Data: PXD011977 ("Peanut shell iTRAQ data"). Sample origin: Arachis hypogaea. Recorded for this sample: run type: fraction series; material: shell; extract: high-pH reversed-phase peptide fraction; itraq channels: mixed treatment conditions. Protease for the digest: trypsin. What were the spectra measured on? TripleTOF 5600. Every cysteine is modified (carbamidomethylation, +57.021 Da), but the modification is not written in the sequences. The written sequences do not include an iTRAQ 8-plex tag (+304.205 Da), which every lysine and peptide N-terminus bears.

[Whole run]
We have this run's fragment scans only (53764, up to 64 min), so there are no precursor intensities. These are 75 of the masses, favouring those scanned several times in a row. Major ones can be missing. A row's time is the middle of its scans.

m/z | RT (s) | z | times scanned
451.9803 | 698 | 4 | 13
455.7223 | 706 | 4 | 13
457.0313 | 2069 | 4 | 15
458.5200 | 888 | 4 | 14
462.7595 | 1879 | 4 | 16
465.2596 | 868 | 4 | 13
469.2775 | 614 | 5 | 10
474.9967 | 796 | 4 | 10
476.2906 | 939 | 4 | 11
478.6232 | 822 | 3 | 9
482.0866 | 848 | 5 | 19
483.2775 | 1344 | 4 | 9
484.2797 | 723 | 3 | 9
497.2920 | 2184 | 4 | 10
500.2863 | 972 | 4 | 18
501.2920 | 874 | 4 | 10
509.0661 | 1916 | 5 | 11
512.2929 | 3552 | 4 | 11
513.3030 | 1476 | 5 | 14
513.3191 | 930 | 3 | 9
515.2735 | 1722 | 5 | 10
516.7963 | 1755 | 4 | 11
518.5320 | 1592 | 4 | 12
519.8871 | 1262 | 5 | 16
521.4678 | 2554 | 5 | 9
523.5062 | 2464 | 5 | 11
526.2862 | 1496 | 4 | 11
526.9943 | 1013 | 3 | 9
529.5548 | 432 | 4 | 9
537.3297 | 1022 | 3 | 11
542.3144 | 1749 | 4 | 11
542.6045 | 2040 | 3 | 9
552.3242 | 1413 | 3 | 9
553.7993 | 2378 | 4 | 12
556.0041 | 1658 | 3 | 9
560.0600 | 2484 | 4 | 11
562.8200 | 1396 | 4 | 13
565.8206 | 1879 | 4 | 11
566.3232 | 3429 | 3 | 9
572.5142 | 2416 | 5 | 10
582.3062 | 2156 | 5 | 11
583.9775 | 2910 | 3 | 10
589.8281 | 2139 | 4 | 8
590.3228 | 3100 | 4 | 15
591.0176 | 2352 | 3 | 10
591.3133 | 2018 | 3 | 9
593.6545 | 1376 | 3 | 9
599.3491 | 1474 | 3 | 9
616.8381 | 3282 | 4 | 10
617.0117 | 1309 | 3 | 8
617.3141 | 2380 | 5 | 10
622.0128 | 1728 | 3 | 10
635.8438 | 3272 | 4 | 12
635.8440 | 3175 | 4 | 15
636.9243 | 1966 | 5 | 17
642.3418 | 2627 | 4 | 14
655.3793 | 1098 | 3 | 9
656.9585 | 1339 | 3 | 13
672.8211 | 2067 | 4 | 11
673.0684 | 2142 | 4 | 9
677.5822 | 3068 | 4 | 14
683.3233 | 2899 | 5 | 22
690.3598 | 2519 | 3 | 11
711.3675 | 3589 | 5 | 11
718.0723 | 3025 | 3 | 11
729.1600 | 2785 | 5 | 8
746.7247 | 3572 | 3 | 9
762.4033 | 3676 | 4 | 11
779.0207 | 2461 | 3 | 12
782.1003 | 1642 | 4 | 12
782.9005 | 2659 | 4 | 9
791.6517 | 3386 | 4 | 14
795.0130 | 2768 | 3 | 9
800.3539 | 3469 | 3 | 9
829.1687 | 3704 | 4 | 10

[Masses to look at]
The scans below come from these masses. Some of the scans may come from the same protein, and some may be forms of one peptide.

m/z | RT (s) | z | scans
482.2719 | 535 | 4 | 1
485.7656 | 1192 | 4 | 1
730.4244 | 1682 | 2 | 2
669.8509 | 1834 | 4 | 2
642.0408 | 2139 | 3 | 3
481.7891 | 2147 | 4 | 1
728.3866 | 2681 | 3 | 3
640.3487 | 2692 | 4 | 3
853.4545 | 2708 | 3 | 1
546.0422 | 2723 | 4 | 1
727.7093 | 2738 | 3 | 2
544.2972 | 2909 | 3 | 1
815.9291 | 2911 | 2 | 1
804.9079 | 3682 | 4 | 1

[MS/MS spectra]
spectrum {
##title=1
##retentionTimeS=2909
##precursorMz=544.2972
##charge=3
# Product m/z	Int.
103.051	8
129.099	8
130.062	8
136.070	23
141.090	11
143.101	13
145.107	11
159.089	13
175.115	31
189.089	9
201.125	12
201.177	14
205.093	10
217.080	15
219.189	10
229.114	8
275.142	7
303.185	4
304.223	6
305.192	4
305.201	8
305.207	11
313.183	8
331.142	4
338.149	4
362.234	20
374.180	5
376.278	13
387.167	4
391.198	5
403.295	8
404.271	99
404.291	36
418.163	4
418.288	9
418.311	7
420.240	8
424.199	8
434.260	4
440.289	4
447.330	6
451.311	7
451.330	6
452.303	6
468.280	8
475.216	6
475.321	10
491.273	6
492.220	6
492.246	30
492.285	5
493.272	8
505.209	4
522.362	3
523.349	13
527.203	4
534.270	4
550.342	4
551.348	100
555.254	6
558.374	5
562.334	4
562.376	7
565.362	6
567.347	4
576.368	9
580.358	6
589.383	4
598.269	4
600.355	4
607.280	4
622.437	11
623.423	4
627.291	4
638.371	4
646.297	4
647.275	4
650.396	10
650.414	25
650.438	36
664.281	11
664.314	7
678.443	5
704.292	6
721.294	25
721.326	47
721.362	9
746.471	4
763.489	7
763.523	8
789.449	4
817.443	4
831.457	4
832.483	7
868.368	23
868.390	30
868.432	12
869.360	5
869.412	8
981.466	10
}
Top candidate: VFVIFGGDTSER (near certain, 99%)
Protein: ATP-grasp domain-containing protein (Ahy_B04g071272, A0A444ZKC7)
Marked peaks:
391.198 → y3
475.216 → y4-NH3
492.246 → y4
523.349 → a2
551.348 → b2
607.280 → y5
647.275 → y6-NH3
650.414 → b3
664.281 → y6
704.292 → y7-NH3
763.489 → b4
868.390 → y8
981.466 → y9

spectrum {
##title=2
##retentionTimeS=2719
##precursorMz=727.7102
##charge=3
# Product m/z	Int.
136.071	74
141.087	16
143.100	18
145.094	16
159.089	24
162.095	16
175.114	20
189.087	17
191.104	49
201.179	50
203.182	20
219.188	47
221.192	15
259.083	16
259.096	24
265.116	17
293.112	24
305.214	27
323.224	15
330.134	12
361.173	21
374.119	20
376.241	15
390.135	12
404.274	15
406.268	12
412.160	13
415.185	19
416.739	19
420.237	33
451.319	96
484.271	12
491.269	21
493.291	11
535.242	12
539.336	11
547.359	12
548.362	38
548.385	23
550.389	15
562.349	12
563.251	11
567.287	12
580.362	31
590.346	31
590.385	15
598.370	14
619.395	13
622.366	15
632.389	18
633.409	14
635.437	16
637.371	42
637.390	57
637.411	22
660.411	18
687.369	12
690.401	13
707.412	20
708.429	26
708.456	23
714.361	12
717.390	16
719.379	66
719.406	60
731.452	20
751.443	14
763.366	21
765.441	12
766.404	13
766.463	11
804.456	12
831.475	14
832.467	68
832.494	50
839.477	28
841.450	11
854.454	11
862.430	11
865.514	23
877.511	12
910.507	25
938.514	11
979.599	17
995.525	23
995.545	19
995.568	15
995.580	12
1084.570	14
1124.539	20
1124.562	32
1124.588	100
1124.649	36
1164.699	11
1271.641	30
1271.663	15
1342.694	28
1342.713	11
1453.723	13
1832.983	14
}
Top candidate: DAVELYEFAMAGEK (near certain, 99%)
Protein: Pentatricopeptide repeat-containing protein (Ahy_Scaffold8g108422, A0A444WNX2)
Marked peaks:
305.214 → whole tag
420.237 → b1
451.319 → y1
491.269 → b2
535.242 → internal ELYE
562.349 → a3
580.362 → y2
590.346 → b3
637.390 → y3
690.401 → y4-H2O
708.429 → y4
719.379 → b4
832.467 → b5
910.507 → y6
995.525 → b6
1124.588 → b7
1271.641 → b8
1342.694 → b9

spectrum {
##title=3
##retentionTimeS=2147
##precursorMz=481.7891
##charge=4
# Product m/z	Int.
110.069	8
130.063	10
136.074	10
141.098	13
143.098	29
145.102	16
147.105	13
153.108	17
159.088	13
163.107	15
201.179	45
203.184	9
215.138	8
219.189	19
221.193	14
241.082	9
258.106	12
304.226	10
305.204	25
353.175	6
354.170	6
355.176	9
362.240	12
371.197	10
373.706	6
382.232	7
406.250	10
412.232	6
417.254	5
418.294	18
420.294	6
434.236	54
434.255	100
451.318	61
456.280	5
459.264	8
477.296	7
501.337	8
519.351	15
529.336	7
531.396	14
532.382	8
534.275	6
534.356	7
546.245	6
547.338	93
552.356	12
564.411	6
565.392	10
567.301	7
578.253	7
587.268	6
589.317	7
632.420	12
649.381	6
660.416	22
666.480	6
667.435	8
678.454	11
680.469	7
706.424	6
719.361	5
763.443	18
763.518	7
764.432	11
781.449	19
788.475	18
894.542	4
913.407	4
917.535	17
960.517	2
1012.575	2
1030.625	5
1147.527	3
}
Top candidate: EILQEIINNTK picked at isotope +1 (very likely, 85%); EILQEIIN[Deamidated]NTK (long shot, 10%)
Protein: 26S proteasome non-ATPase regulatory subunit 2 homolog (Ahy_A03g015199, A0A445E060)
Marked peaks for the first candidate:
434.255 → b1
451.318 → y1
519.351 → a2
529.336 → b2-H2O
534.356 → y2-H2O
547.338 → b2
552.356 → y2
632.420 → a3
649.381 → y3-NH3
660.416 → b3
788.475 → b4
917.535 → b5
1030.625 → b6

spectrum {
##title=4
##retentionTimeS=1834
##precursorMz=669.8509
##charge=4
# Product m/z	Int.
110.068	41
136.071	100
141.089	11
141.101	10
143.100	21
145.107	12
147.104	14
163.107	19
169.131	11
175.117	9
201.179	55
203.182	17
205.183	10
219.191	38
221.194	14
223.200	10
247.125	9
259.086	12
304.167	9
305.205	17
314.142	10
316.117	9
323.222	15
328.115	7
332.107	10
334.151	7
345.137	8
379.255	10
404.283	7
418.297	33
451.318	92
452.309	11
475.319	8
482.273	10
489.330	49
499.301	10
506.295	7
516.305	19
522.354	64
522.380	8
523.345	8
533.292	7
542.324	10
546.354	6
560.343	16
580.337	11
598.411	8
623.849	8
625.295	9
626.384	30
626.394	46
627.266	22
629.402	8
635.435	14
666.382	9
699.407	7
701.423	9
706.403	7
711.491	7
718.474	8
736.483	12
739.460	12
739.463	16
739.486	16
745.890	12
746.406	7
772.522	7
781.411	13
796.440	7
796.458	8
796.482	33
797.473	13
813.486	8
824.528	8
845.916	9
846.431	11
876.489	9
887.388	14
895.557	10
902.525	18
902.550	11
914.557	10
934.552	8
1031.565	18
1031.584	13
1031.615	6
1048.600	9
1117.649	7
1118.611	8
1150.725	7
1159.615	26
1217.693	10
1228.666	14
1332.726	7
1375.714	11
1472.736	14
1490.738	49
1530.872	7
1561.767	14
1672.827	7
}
Top candidate: LAHLYEQSEDAEYSTLAK (near certain, 99%)
Protein: Alpha-mannosidase (Ahy_A01g003960, A0A445EUB7)
Marked peaks:
316.117 → internal EDA
332.107 → internal SED
345.137 → internal EQS
418.297 → b1
451.318 → y1
489.330 → b2
516.305 → b6 2+
522.354 → y2
623.849 → b8 2+
626.394 → b3
635.435 → y3
718.474 → y4-H2O
736.483 → y4
739.486 → b4
845.916 → b12 2+
902.550 → b5
1031.584 → b6
1228.666 → b8-H2O
1375.714 → b9
1472.736 → b10-H2O
1490.738 → b10
1561.767 → b11
1672.827 → b12-H2O

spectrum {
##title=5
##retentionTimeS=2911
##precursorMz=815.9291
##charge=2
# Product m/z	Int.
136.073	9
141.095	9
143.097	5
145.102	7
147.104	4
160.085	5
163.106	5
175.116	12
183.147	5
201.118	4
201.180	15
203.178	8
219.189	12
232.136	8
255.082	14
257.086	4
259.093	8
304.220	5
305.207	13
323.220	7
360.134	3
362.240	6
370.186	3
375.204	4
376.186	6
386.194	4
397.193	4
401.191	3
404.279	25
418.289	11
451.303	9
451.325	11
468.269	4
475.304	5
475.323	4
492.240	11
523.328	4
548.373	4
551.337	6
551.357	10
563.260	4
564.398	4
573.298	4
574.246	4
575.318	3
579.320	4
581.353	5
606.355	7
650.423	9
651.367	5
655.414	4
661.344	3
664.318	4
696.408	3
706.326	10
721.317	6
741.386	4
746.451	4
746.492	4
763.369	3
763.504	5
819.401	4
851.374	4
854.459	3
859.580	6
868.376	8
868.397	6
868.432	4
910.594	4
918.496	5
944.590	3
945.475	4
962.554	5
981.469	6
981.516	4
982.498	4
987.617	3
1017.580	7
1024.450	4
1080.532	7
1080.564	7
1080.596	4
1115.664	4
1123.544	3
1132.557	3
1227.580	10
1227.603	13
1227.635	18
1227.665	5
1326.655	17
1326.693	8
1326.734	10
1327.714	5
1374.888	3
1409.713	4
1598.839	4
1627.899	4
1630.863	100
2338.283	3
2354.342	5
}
The same neutral mass as scan 1, in a different charge state and at about the same time. Recurring here: that scan's b2, b3, b4, y4, y8 and y9.
Top candidate: VFVIFGGDTSER (near certain, 99%)
Protein: ATP-grasp domain-containing protein (Ahy_B04g071272, A0A444ZKC7)
Marked peaks:
175.116 → y1
404.279 → b1
492.240 → y4
551.357 → b2
650.423 → b3
721.317 → y7
763.504 → b4
868.376 → y8
981.469 → y9
1080.532 → y10
1227.603 → y11
1327.714 → b10

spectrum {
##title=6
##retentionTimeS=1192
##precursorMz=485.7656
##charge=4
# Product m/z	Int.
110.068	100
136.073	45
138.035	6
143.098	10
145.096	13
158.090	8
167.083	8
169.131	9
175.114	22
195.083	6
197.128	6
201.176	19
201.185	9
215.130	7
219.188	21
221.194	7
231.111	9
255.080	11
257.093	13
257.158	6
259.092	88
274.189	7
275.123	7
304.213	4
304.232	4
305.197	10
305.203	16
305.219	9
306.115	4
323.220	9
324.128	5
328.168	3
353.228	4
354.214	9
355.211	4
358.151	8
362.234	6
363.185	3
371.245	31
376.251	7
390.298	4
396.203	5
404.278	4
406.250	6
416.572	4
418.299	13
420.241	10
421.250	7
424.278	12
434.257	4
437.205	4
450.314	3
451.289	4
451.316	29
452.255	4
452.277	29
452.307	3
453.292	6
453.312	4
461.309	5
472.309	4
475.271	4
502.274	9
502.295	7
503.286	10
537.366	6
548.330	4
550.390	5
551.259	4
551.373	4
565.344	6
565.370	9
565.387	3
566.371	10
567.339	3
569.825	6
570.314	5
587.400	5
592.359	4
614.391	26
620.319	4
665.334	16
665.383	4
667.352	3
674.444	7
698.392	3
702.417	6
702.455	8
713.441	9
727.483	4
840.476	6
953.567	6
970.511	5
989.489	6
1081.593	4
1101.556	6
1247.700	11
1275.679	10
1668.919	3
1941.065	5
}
Top candidate: FLHHLEGHYMPVR (near certain, 99%)
Protein: Uncharacterized protein (Ahy_Scaffold8g108541, A0A444WP08)
Marked peaks:
110.068 → imm. H
136.073 → imm. Y
158.090 → y1-NH3
175.114 → y1
257.158 → y2-NH3
274.189 → y2
306.115 → internal EGH-H2O
324.128 → internal EGH
328.168 → internal MPV
353.228 → y3-H2O
354.214 → y3-NH3
358.151 → internal GHY
371.245 → y3
420.241 → b4 2+
424.278 → a1
452.277 → b1
502.274 → y4
537.366 → a2
565.370 → b2
569.825 → b7 2+
665.334 → y5
702.417 → b3
970.511 → prec 2+
1081.593 → b6
1101.556 → y9
1275.679 → b8

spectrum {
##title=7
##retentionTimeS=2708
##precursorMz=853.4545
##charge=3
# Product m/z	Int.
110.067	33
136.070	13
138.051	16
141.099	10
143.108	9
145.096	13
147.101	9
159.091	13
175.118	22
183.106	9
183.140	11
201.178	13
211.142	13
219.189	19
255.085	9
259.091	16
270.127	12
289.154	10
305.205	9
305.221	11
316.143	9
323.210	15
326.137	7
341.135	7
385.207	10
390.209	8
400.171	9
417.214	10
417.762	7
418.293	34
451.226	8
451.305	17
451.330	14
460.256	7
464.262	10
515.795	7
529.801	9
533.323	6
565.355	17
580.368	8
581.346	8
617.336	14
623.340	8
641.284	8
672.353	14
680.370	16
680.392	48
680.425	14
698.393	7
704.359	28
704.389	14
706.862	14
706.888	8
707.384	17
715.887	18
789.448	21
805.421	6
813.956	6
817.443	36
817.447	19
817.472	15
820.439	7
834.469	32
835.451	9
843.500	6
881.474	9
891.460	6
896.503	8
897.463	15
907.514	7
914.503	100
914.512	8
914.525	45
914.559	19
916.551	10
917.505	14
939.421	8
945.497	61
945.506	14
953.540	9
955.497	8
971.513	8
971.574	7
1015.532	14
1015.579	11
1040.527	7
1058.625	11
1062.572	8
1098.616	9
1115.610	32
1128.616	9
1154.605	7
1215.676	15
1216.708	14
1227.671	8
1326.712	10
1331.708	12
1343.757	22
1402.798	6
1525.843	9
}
Top candidate: LFDHQLGLDSLTPISSIQNR (near certain, 99%)
Protein: UDP-sulfoquinovose synthase (SQD1, H9L6X4)
Marked peaks:
175.118 → y1
385.207 → internal PISS
417.214 → y3
418.293 → b1
464.262 → b5-H2O 2+
529.801 → b6 2+
565.355 → b2
617.336 → y5
680.392 → b3
704.359 → y6
706.888 → b10-H2O 2+
715.887 → b10 2+
789.448 → a4
813.956 → b12-H2O 2+
817.447 → b4
896.503 → y8-H2O
897.463 → y8-NH3
914.503 → y8
917.505 → a5
945.506 → b5
1062.572 → b17-H2O 2+
1115.610 → b7
1128.616 → y10
1215.676 → y11
1326.712 → b9-NH3
1525.843 → b11-H2O

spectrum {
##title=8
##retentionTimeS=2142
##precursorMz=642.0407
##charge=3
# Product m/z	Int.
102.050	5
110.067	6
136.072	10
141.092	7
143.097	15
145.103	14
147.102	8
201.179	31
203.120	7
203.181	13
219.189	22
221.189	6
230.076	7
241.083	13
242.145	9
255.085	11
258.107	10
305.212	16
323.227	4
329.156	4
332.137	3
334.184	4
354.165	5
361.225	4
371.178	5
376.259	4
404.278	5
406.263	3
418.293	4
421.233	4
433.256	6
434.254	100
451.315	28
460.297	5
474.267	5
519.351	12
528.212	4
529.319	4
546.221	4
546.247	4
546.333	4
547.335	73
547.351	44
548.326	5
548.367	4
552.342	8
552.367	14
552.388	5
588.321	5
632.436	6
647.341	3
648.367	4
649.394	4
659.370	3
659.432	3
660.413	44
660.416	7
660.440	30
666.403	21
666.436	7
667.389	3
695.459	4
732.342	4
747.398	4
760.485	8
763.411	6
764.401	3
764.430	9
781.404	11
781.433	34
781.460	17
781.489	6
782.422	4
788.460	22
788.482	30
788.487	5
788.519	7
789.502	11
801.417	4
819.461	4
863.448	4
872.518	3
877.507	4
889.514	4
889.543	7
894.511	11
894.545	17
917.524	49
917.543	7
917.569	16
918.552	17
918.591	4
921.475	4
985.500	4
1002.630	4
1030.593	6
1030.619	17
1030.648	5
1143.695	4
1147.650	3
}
Top candidate: EILQEIIN[Deamidated]NTK (likely, 70%); EILQEIINN[Deamidated]TK (long shot, 20%)
Protein: 26S proteasome non-ATPase regulatory subunit 2 homolog (Ahy_A03g015199, A0A445E060)
Marked peaks for the first candidate:
305.212 → whole tag
406.263 → a1
434.254 → b1
451.315 → y1
519.351 → a2
529.319 → b2-H2O
547.335 → b2
552.367 → y2
632.436 → a3
649.394 → y3-NH3
660.416 → b3
666.403 → y3
760.485 → a4
763.411 → y4-H2O
764.401 → y4-NH3
781.433 → y4
788.482 → b4
877.507 → y5-NH3
894.511 → y5
917.524 → b5
1030.619 → b6
1143.695 → b7

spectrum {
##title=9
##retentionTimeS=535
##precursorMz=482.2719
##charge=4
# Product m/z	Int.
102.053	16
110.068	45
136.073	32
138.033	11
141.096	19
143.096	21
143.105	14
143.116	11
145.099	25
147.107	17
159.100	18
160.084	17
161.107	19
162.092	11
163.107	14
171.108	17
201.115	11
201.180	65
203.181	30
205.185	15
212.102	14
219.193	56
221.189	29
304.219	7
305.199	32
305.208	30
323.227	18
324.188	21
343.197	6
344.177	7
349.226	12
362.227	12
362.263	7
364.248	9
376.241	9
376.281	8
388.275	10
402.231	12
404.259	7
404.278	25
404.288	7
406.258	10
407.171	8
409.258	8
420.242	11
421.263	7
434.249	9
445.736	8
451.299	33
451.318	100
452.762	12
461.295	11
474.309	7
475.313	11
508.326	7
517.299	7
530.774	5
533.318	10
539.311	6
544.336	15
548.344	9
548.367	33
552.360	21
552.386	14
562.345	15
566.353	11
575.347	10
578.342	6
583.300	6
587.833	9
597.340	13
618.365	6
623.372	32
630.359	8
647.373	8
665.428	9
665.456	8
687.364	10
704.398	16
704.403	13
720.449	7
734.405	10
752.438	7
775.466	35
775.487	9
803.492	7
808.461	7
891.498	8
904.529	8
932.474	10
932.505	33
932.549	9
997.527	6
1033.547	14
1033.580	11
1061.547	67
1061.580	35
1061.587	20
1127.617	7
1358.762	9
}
Top candidate: RADGVEEIEGDK (very likely, 95%)
Protein: DEK-C domain-containing protein (Ahy_B01g052075, A0A445ANN6)
Marked peaks:
324.188 → b3 2+
402.231 → b5 2+
451.318 → y1
548.344 → y2-H2O
566.353 → y2
587.833 → b8 2+
623.372 → y3
630.359 → b3-NH3
647.373 → b3
687.364 → b4-NH3
704.398 → b4
734.405 → y4-H2O
932.505 → b6
1061.547 → b7

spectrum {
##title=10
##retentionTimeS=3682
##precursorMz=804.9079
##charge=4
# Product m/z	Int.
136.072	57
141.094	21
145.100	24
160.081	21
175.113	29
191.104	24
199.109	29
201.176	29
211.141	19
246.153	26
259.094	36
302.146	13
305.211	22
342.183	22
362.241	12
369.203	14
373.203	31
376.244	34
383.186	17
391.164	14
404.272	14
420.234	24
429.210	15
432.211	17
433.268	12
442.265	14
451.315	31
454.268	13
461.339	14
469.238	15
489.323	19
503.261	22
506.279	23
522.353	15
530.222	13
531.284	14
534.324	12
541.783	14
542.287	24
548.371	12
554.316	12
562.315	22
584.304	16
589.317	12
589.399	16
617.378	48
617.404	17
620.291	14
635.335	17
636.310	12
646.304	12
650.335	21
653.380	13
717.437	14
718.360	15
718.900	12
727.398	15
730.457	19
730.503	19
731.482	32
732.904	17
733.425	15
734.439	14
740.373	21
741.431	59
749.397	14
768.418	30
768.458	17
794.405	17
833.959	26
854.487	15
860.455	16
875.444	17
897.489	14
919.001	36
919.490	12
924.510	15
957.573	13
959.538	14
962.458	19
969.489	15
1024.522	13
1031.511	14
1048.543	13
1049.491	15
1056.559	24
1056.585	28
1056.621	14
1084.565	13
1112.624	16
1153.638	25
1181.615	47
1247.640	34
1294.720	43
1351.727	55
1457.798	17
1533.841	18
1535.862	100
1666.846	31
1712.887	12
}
Top candidate: GETHQGPAVLGIAMVAMAEELGLEM[Oxidation]AIR picked at isotope +2 (toss-up, 40%)
Protein: 26S proteasome non-ATPase regulatory subunit 2 homolog (Ahy_A03g015199, A0A445E060), if the peptide is right
Marked peaks:
362.241 → b1
506.279 → y4
541.783 → b8 2+
542.287 → b8 2+ iso1
732.904 → b12 2+
741.431 → y7-CH4SO
768.418 → b13 2+
833.959 → b14 2+
919.001 → b16 2+
1084.565 → b19 2+
1153.638 → a9
1181.615 → b9
1247.640 → y11
1294.720 → b10
1351.727 → b11
1535.862 → b13

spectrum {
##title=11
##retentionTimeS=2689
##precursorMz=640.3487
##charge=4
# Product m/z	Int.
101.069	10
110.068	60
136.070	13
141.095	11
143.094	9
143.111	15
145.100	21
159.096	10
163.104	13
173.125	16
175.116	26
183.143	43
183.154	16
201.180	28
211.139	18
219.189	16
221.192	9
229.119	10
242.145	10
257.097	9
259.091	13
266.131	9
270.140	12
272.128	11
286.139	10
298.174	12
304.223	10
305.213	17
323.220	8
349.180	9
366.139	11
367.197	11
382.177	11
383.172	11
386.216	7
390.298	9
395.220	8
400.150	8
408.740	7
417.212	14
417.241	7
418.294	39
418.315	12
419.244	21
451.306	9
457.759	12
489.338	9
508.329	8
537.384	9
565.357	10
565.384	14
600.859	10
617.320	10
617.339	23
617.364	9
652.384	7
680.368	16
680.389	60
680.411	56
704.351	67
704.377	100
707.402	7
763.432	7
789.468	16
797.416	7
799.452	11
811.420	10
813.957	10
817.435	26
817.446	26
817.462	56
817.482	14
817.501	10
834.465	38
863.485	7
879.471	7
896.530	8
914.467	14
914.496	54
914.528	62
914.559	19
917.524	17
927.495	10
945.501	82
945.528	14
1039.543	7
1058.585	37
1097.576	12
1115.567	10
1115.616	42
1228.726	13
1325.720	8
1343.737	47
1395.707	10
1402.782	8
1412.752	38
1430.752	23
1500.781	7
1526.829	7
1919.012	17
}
Same neutral mass as scan 7, in a different charge state and at about the same time. Recurring here: scan 7's b3, b4, b5, b7, y1, y3, y5 and y8.
Top candidate: LFDHQLGLDSLTPISSIQNR (near certain, 99%)
Protein: UDP-sulfoquinovose synthase (SQD1, H9L6X4)
Marked peaks:
110.068 → imm. H
175.116 → y1
286.139 → internal GLD
298.174 → internal PIS
305.213 → whole tag
390.298 → a1
417.212 → y3
418.294 → b1
457.759 → y8 2+
565.357 → b2
617.339 → y5
652.384 → a3
680.389 → b3
704.377 → y6
763.432 → b11-H2O 2+
799.452 → b4-H2O
813.957 → b12-H2O 2+
817.446 → b4
914.496 → y8
927.495 → b5-H2O
945.501 → b5
1058.585 → b6
1115.616 → b7
1325.720 → b9-H2O
1343.737 → b9
1412.752 → b10-H2O
1430.752 → b10
1500.781 → y14
1526.829 → b11-NH3

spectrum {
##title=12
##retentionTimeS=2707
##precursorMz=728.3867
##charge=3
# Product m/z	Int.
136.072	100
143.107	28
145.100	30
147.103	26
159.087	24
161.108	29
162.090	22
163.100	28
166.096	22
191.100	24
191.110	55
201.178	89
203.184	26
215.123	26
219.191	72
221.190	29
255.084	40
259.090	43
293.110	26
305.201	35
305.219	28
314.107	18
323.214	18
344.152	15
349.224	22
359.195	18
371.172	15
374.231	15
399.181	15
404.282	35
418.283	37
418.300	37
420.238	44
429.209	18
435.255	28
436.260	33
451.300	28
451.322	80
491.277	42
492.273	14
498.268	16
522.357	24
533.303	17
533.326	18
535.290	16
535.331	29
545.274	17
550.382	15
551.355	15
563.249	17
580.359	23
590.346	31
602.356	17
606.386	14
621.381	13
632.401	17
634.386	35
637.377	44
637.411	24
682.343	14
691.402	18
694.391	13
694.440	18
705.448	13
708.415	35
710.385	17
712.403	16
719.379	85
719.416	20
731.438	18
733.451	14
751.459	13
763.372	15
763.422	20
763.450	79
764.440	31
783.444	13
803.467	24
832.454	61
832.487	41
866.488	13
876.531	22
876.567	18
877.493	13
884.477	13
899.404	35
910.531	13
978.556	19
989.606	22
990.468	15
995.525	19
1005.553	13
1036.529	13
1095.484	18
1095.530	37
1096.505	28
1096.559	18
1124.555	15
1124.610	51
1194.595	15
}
Top candidate: DAVELYEFAMAGEK picked at isotope +2 (near certain, 99%)
Protein: Pentatricopeptide repeat-containing protein (Ahy_Scaffold8g108422, A0A444WNX2)
Marked peaks:
420.238 → b1
451.322 → y1
491.277 → b2
580.359 → y2
590.346 → b3
637.377 → y3
691.402 → y4-NH3
708.415 → y4
719.379 → b4
832.487 → b5
995.525 → b6

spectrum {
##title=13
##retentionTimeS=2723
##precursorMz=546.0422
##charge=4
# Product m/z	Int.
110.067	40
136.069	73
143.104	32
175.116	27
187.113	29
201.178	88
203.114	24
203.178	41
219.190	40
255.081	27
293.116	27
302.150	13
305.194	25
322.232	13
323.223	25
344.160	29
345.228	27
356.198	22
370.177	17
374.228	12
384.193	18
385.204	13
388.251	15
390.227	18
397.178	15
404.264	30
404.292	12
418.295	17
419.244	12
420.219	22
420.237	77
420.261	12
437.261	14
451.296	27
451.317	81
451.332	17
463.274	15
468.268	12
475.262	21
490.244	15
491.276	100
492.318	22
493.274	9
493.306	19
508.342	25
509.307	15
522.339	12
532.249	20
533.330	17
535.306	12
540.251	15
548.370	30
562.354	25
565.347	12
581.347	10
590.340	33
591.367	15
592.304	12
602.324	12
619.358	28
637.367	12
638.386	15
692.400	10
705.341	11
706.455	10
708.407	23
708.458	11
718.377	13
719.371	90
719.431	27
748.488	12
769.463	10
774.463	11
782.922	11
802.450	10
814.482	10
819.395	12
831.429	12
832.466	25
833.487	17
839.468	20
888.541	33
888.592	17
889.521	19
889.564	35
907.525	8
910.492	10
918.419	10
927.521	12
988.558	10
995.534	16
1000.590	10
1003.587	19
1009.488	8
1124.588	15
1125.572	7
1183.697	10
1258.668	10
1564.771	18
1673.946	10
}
The same neutral mass as scan 2, in a different charge state and at about the same time. Shared peaks include scan 2's b1, b2, b3, b5, b6, b7, y1 and y6.
Top candidate: DAVELYEFAMAGEK (near certain, 99%)
Protein: Pentatricopeptide repeat-containing protein (Ahy_Scaffold8g108422, A0A444WNX2)
Marked peaks:
420.237 → b1
451.317 → y1
463.274 → a2
491.276 → b2
562.354 → a3
590.340 → b3
708.407 → y4
832.466 → b5
839.468 → y5
910.492 → y6
995.534 → b6
1124.588 → b7

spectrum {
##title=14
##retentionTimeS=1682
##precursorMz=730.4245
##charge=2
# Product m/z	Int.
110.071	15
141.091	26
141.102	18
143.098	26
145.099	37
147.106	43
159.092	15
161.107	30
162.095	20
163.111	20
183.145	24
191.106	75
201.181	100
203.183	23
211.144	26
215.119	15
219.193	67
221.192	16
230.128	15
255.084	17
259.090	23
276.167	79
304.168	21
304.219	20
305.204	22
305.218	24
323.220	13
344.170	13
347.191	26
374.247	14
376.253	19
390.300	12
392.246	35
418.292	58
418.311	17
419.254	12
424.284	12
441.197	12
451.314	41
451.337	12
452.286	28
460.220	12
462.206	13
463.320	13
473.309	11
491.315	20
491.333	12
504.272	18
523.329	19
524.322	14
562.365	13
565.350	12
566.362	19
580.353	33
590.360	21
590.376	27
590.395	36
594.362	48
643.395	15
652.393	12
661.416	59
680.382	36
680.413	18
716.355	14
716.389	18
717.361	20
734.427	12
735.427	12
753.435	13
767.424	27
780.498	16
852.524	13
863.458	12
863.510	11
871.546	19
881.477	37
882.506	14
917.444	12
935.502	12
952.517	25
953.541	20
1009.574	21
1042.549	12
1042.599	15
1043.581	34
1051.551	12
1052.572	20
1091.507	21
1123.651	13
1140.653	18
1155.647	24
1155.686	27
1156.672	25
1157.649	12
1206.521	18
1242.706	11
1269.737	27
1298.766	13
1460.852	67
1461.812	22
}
Top candidate: LFDSIEK (likely, 80%); LFDSLEK (long shot, 5%)
Protein: Dolichyl-diphosphooligosaccharide--protein glycosyltransferase subunit 2 (Ahy_B02g058663, A0A445AF29)
Marked peaks for the first candidate:
390.300 → a1
418.292 → b1
451.314 → y1
565.350 → b2
580.353 → y2
652.393 → a3
680.382 → b3
767.424 → b4
1042.549 → y6

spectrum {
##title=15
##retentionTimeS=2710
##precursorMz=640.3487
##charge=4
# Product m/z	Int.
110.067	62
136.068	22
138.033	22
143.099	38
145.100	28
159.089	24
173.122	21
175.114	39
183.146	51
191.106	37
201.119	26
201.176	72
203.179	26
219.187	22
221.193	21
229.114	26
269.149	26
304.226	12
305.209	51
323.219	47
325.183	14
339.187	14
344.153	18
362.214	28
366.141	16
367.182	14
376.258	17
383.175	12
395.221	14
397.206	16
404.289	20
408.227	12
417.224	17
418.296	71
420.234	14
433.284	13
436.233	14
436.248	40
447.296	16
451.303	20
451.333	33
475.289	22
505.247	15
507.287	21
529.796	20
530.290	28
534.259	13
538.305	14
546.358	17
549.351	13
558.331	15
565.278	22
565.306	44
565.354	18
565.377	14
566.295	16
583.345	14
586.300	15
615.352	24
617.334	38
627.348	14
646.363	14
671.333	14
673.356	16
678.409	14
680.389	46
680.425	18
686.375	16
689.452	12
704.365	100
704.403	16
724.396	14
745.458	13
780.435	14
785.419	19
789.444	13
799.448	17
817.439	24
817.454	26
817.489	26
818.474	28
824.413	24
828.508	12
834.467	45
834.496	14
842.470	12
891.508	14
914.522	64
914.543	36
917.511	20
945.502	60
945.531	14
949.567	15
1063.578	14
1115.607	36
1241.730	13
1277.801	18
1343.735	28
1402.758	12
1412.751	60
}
Same precursor as scan 11 and at about the same time. The peaks in common include that scan's b1, b3, b4, b5, b7, b9, y5 and y6.
Top candidate: LFDHQLGLDSLTPISSIQNR (near certain, 99%)
Protein: UDP-sulfoquinovose synthase (SQD1, H9L6X4)
Marked peaks:
305.209 → whole tag
417.224 → y3
418.296 → b1
529.796 → b6 2+
617.334 → y5
680.389 → b3
704.365 → y6
799.448 → b4-H2O
817.454 → b4
914.522 → y8
917.511 → a5
945.502 → b5
1115.607 → b7
1343.735 → b9
1412.751 → b10-H2O

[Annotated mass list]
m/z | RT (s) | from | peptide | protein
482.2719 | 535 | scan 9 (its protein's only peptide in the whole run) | RADGVEEIEGDK | DEK-C domain-containing protein (A0A445ANN6) (rests on one peptide)
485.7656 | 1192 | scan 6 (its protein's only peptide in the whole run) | FLHHLEGHYMPVR | Uncharacterized protein (A0A444WP08) (rests on one peptide)
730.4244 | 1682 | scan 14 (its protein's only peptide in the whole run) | LFDSIEK (I or L uncertain) | Dolichyl-diphosphooligosaccharide--protein glycosyltransferase subunit 2 (A0A445AF29) (rests on one peptide)
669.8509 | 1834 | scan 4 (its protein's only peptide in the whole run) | LAHLYEQSEDAEYSTLAK | Alpha-mannosidase (A0A445EUB7) (rests on one peptide)
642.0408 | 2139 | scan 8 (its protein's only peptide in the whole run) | EILQEIIN[Deamidated]NTK (uncertain) | 26S proteasome non-ATPase regulatory subunit 2 homolog (A0A445E060) (rests on one peptide)
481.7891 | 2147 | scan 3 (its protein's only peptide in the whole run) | EILQEIINNTK picked at isotope +1 | 26S proteasome non-ATPase regulatory subunit 2 homolog (A0A445E060) (rests on one peptide)
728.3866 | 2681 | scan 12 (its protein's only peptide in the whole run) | DAVELYEFAMAGEK picked at isotope +2 | Pentatricopeptide repeat-containing protein (A0A444WNX2) (rests on one peptide)
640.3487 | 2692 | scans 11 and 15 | LFDHQLGLDSLTPISSIQNR | SQD1
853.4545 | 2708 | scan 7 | LFDHQLGLDSLTPISSIQNR | SQD1
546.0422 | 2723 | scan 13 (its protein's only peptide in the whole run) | DAVELYEFAMAGEK | Pentatricopeptide repeat-containing protein (A0A444WNX2) (rests on one peptide)
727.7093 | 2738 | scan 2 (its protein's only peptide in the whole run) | DAVELYEFAMAGEK | Pentatricopeptide repeat-containing protein (A0A444WNX2) (rests on one peptide)
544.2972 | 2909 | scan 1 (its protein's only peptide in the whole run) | VFVIFGGDTSER | ATP-grasp domain-containing protein (A0A444ZKC7) (rests on one peptide)
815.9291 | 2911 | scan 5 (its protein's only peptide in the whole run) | VFVIFGGDTSER | ATP-grasp domain-containing protein (A0A444ZKC7) (rests on one peptide)
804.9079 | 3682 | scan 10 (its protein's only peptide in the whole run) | GETHQGPAVLGIAMVAMAEELGLEM[Oxidation]AIR picked at isotope +2 (only a guess) | 26S proteasome non-ATPase regulatory subunit 2 homolog (A0A445E060), if the peptide is right (rests on one peptide)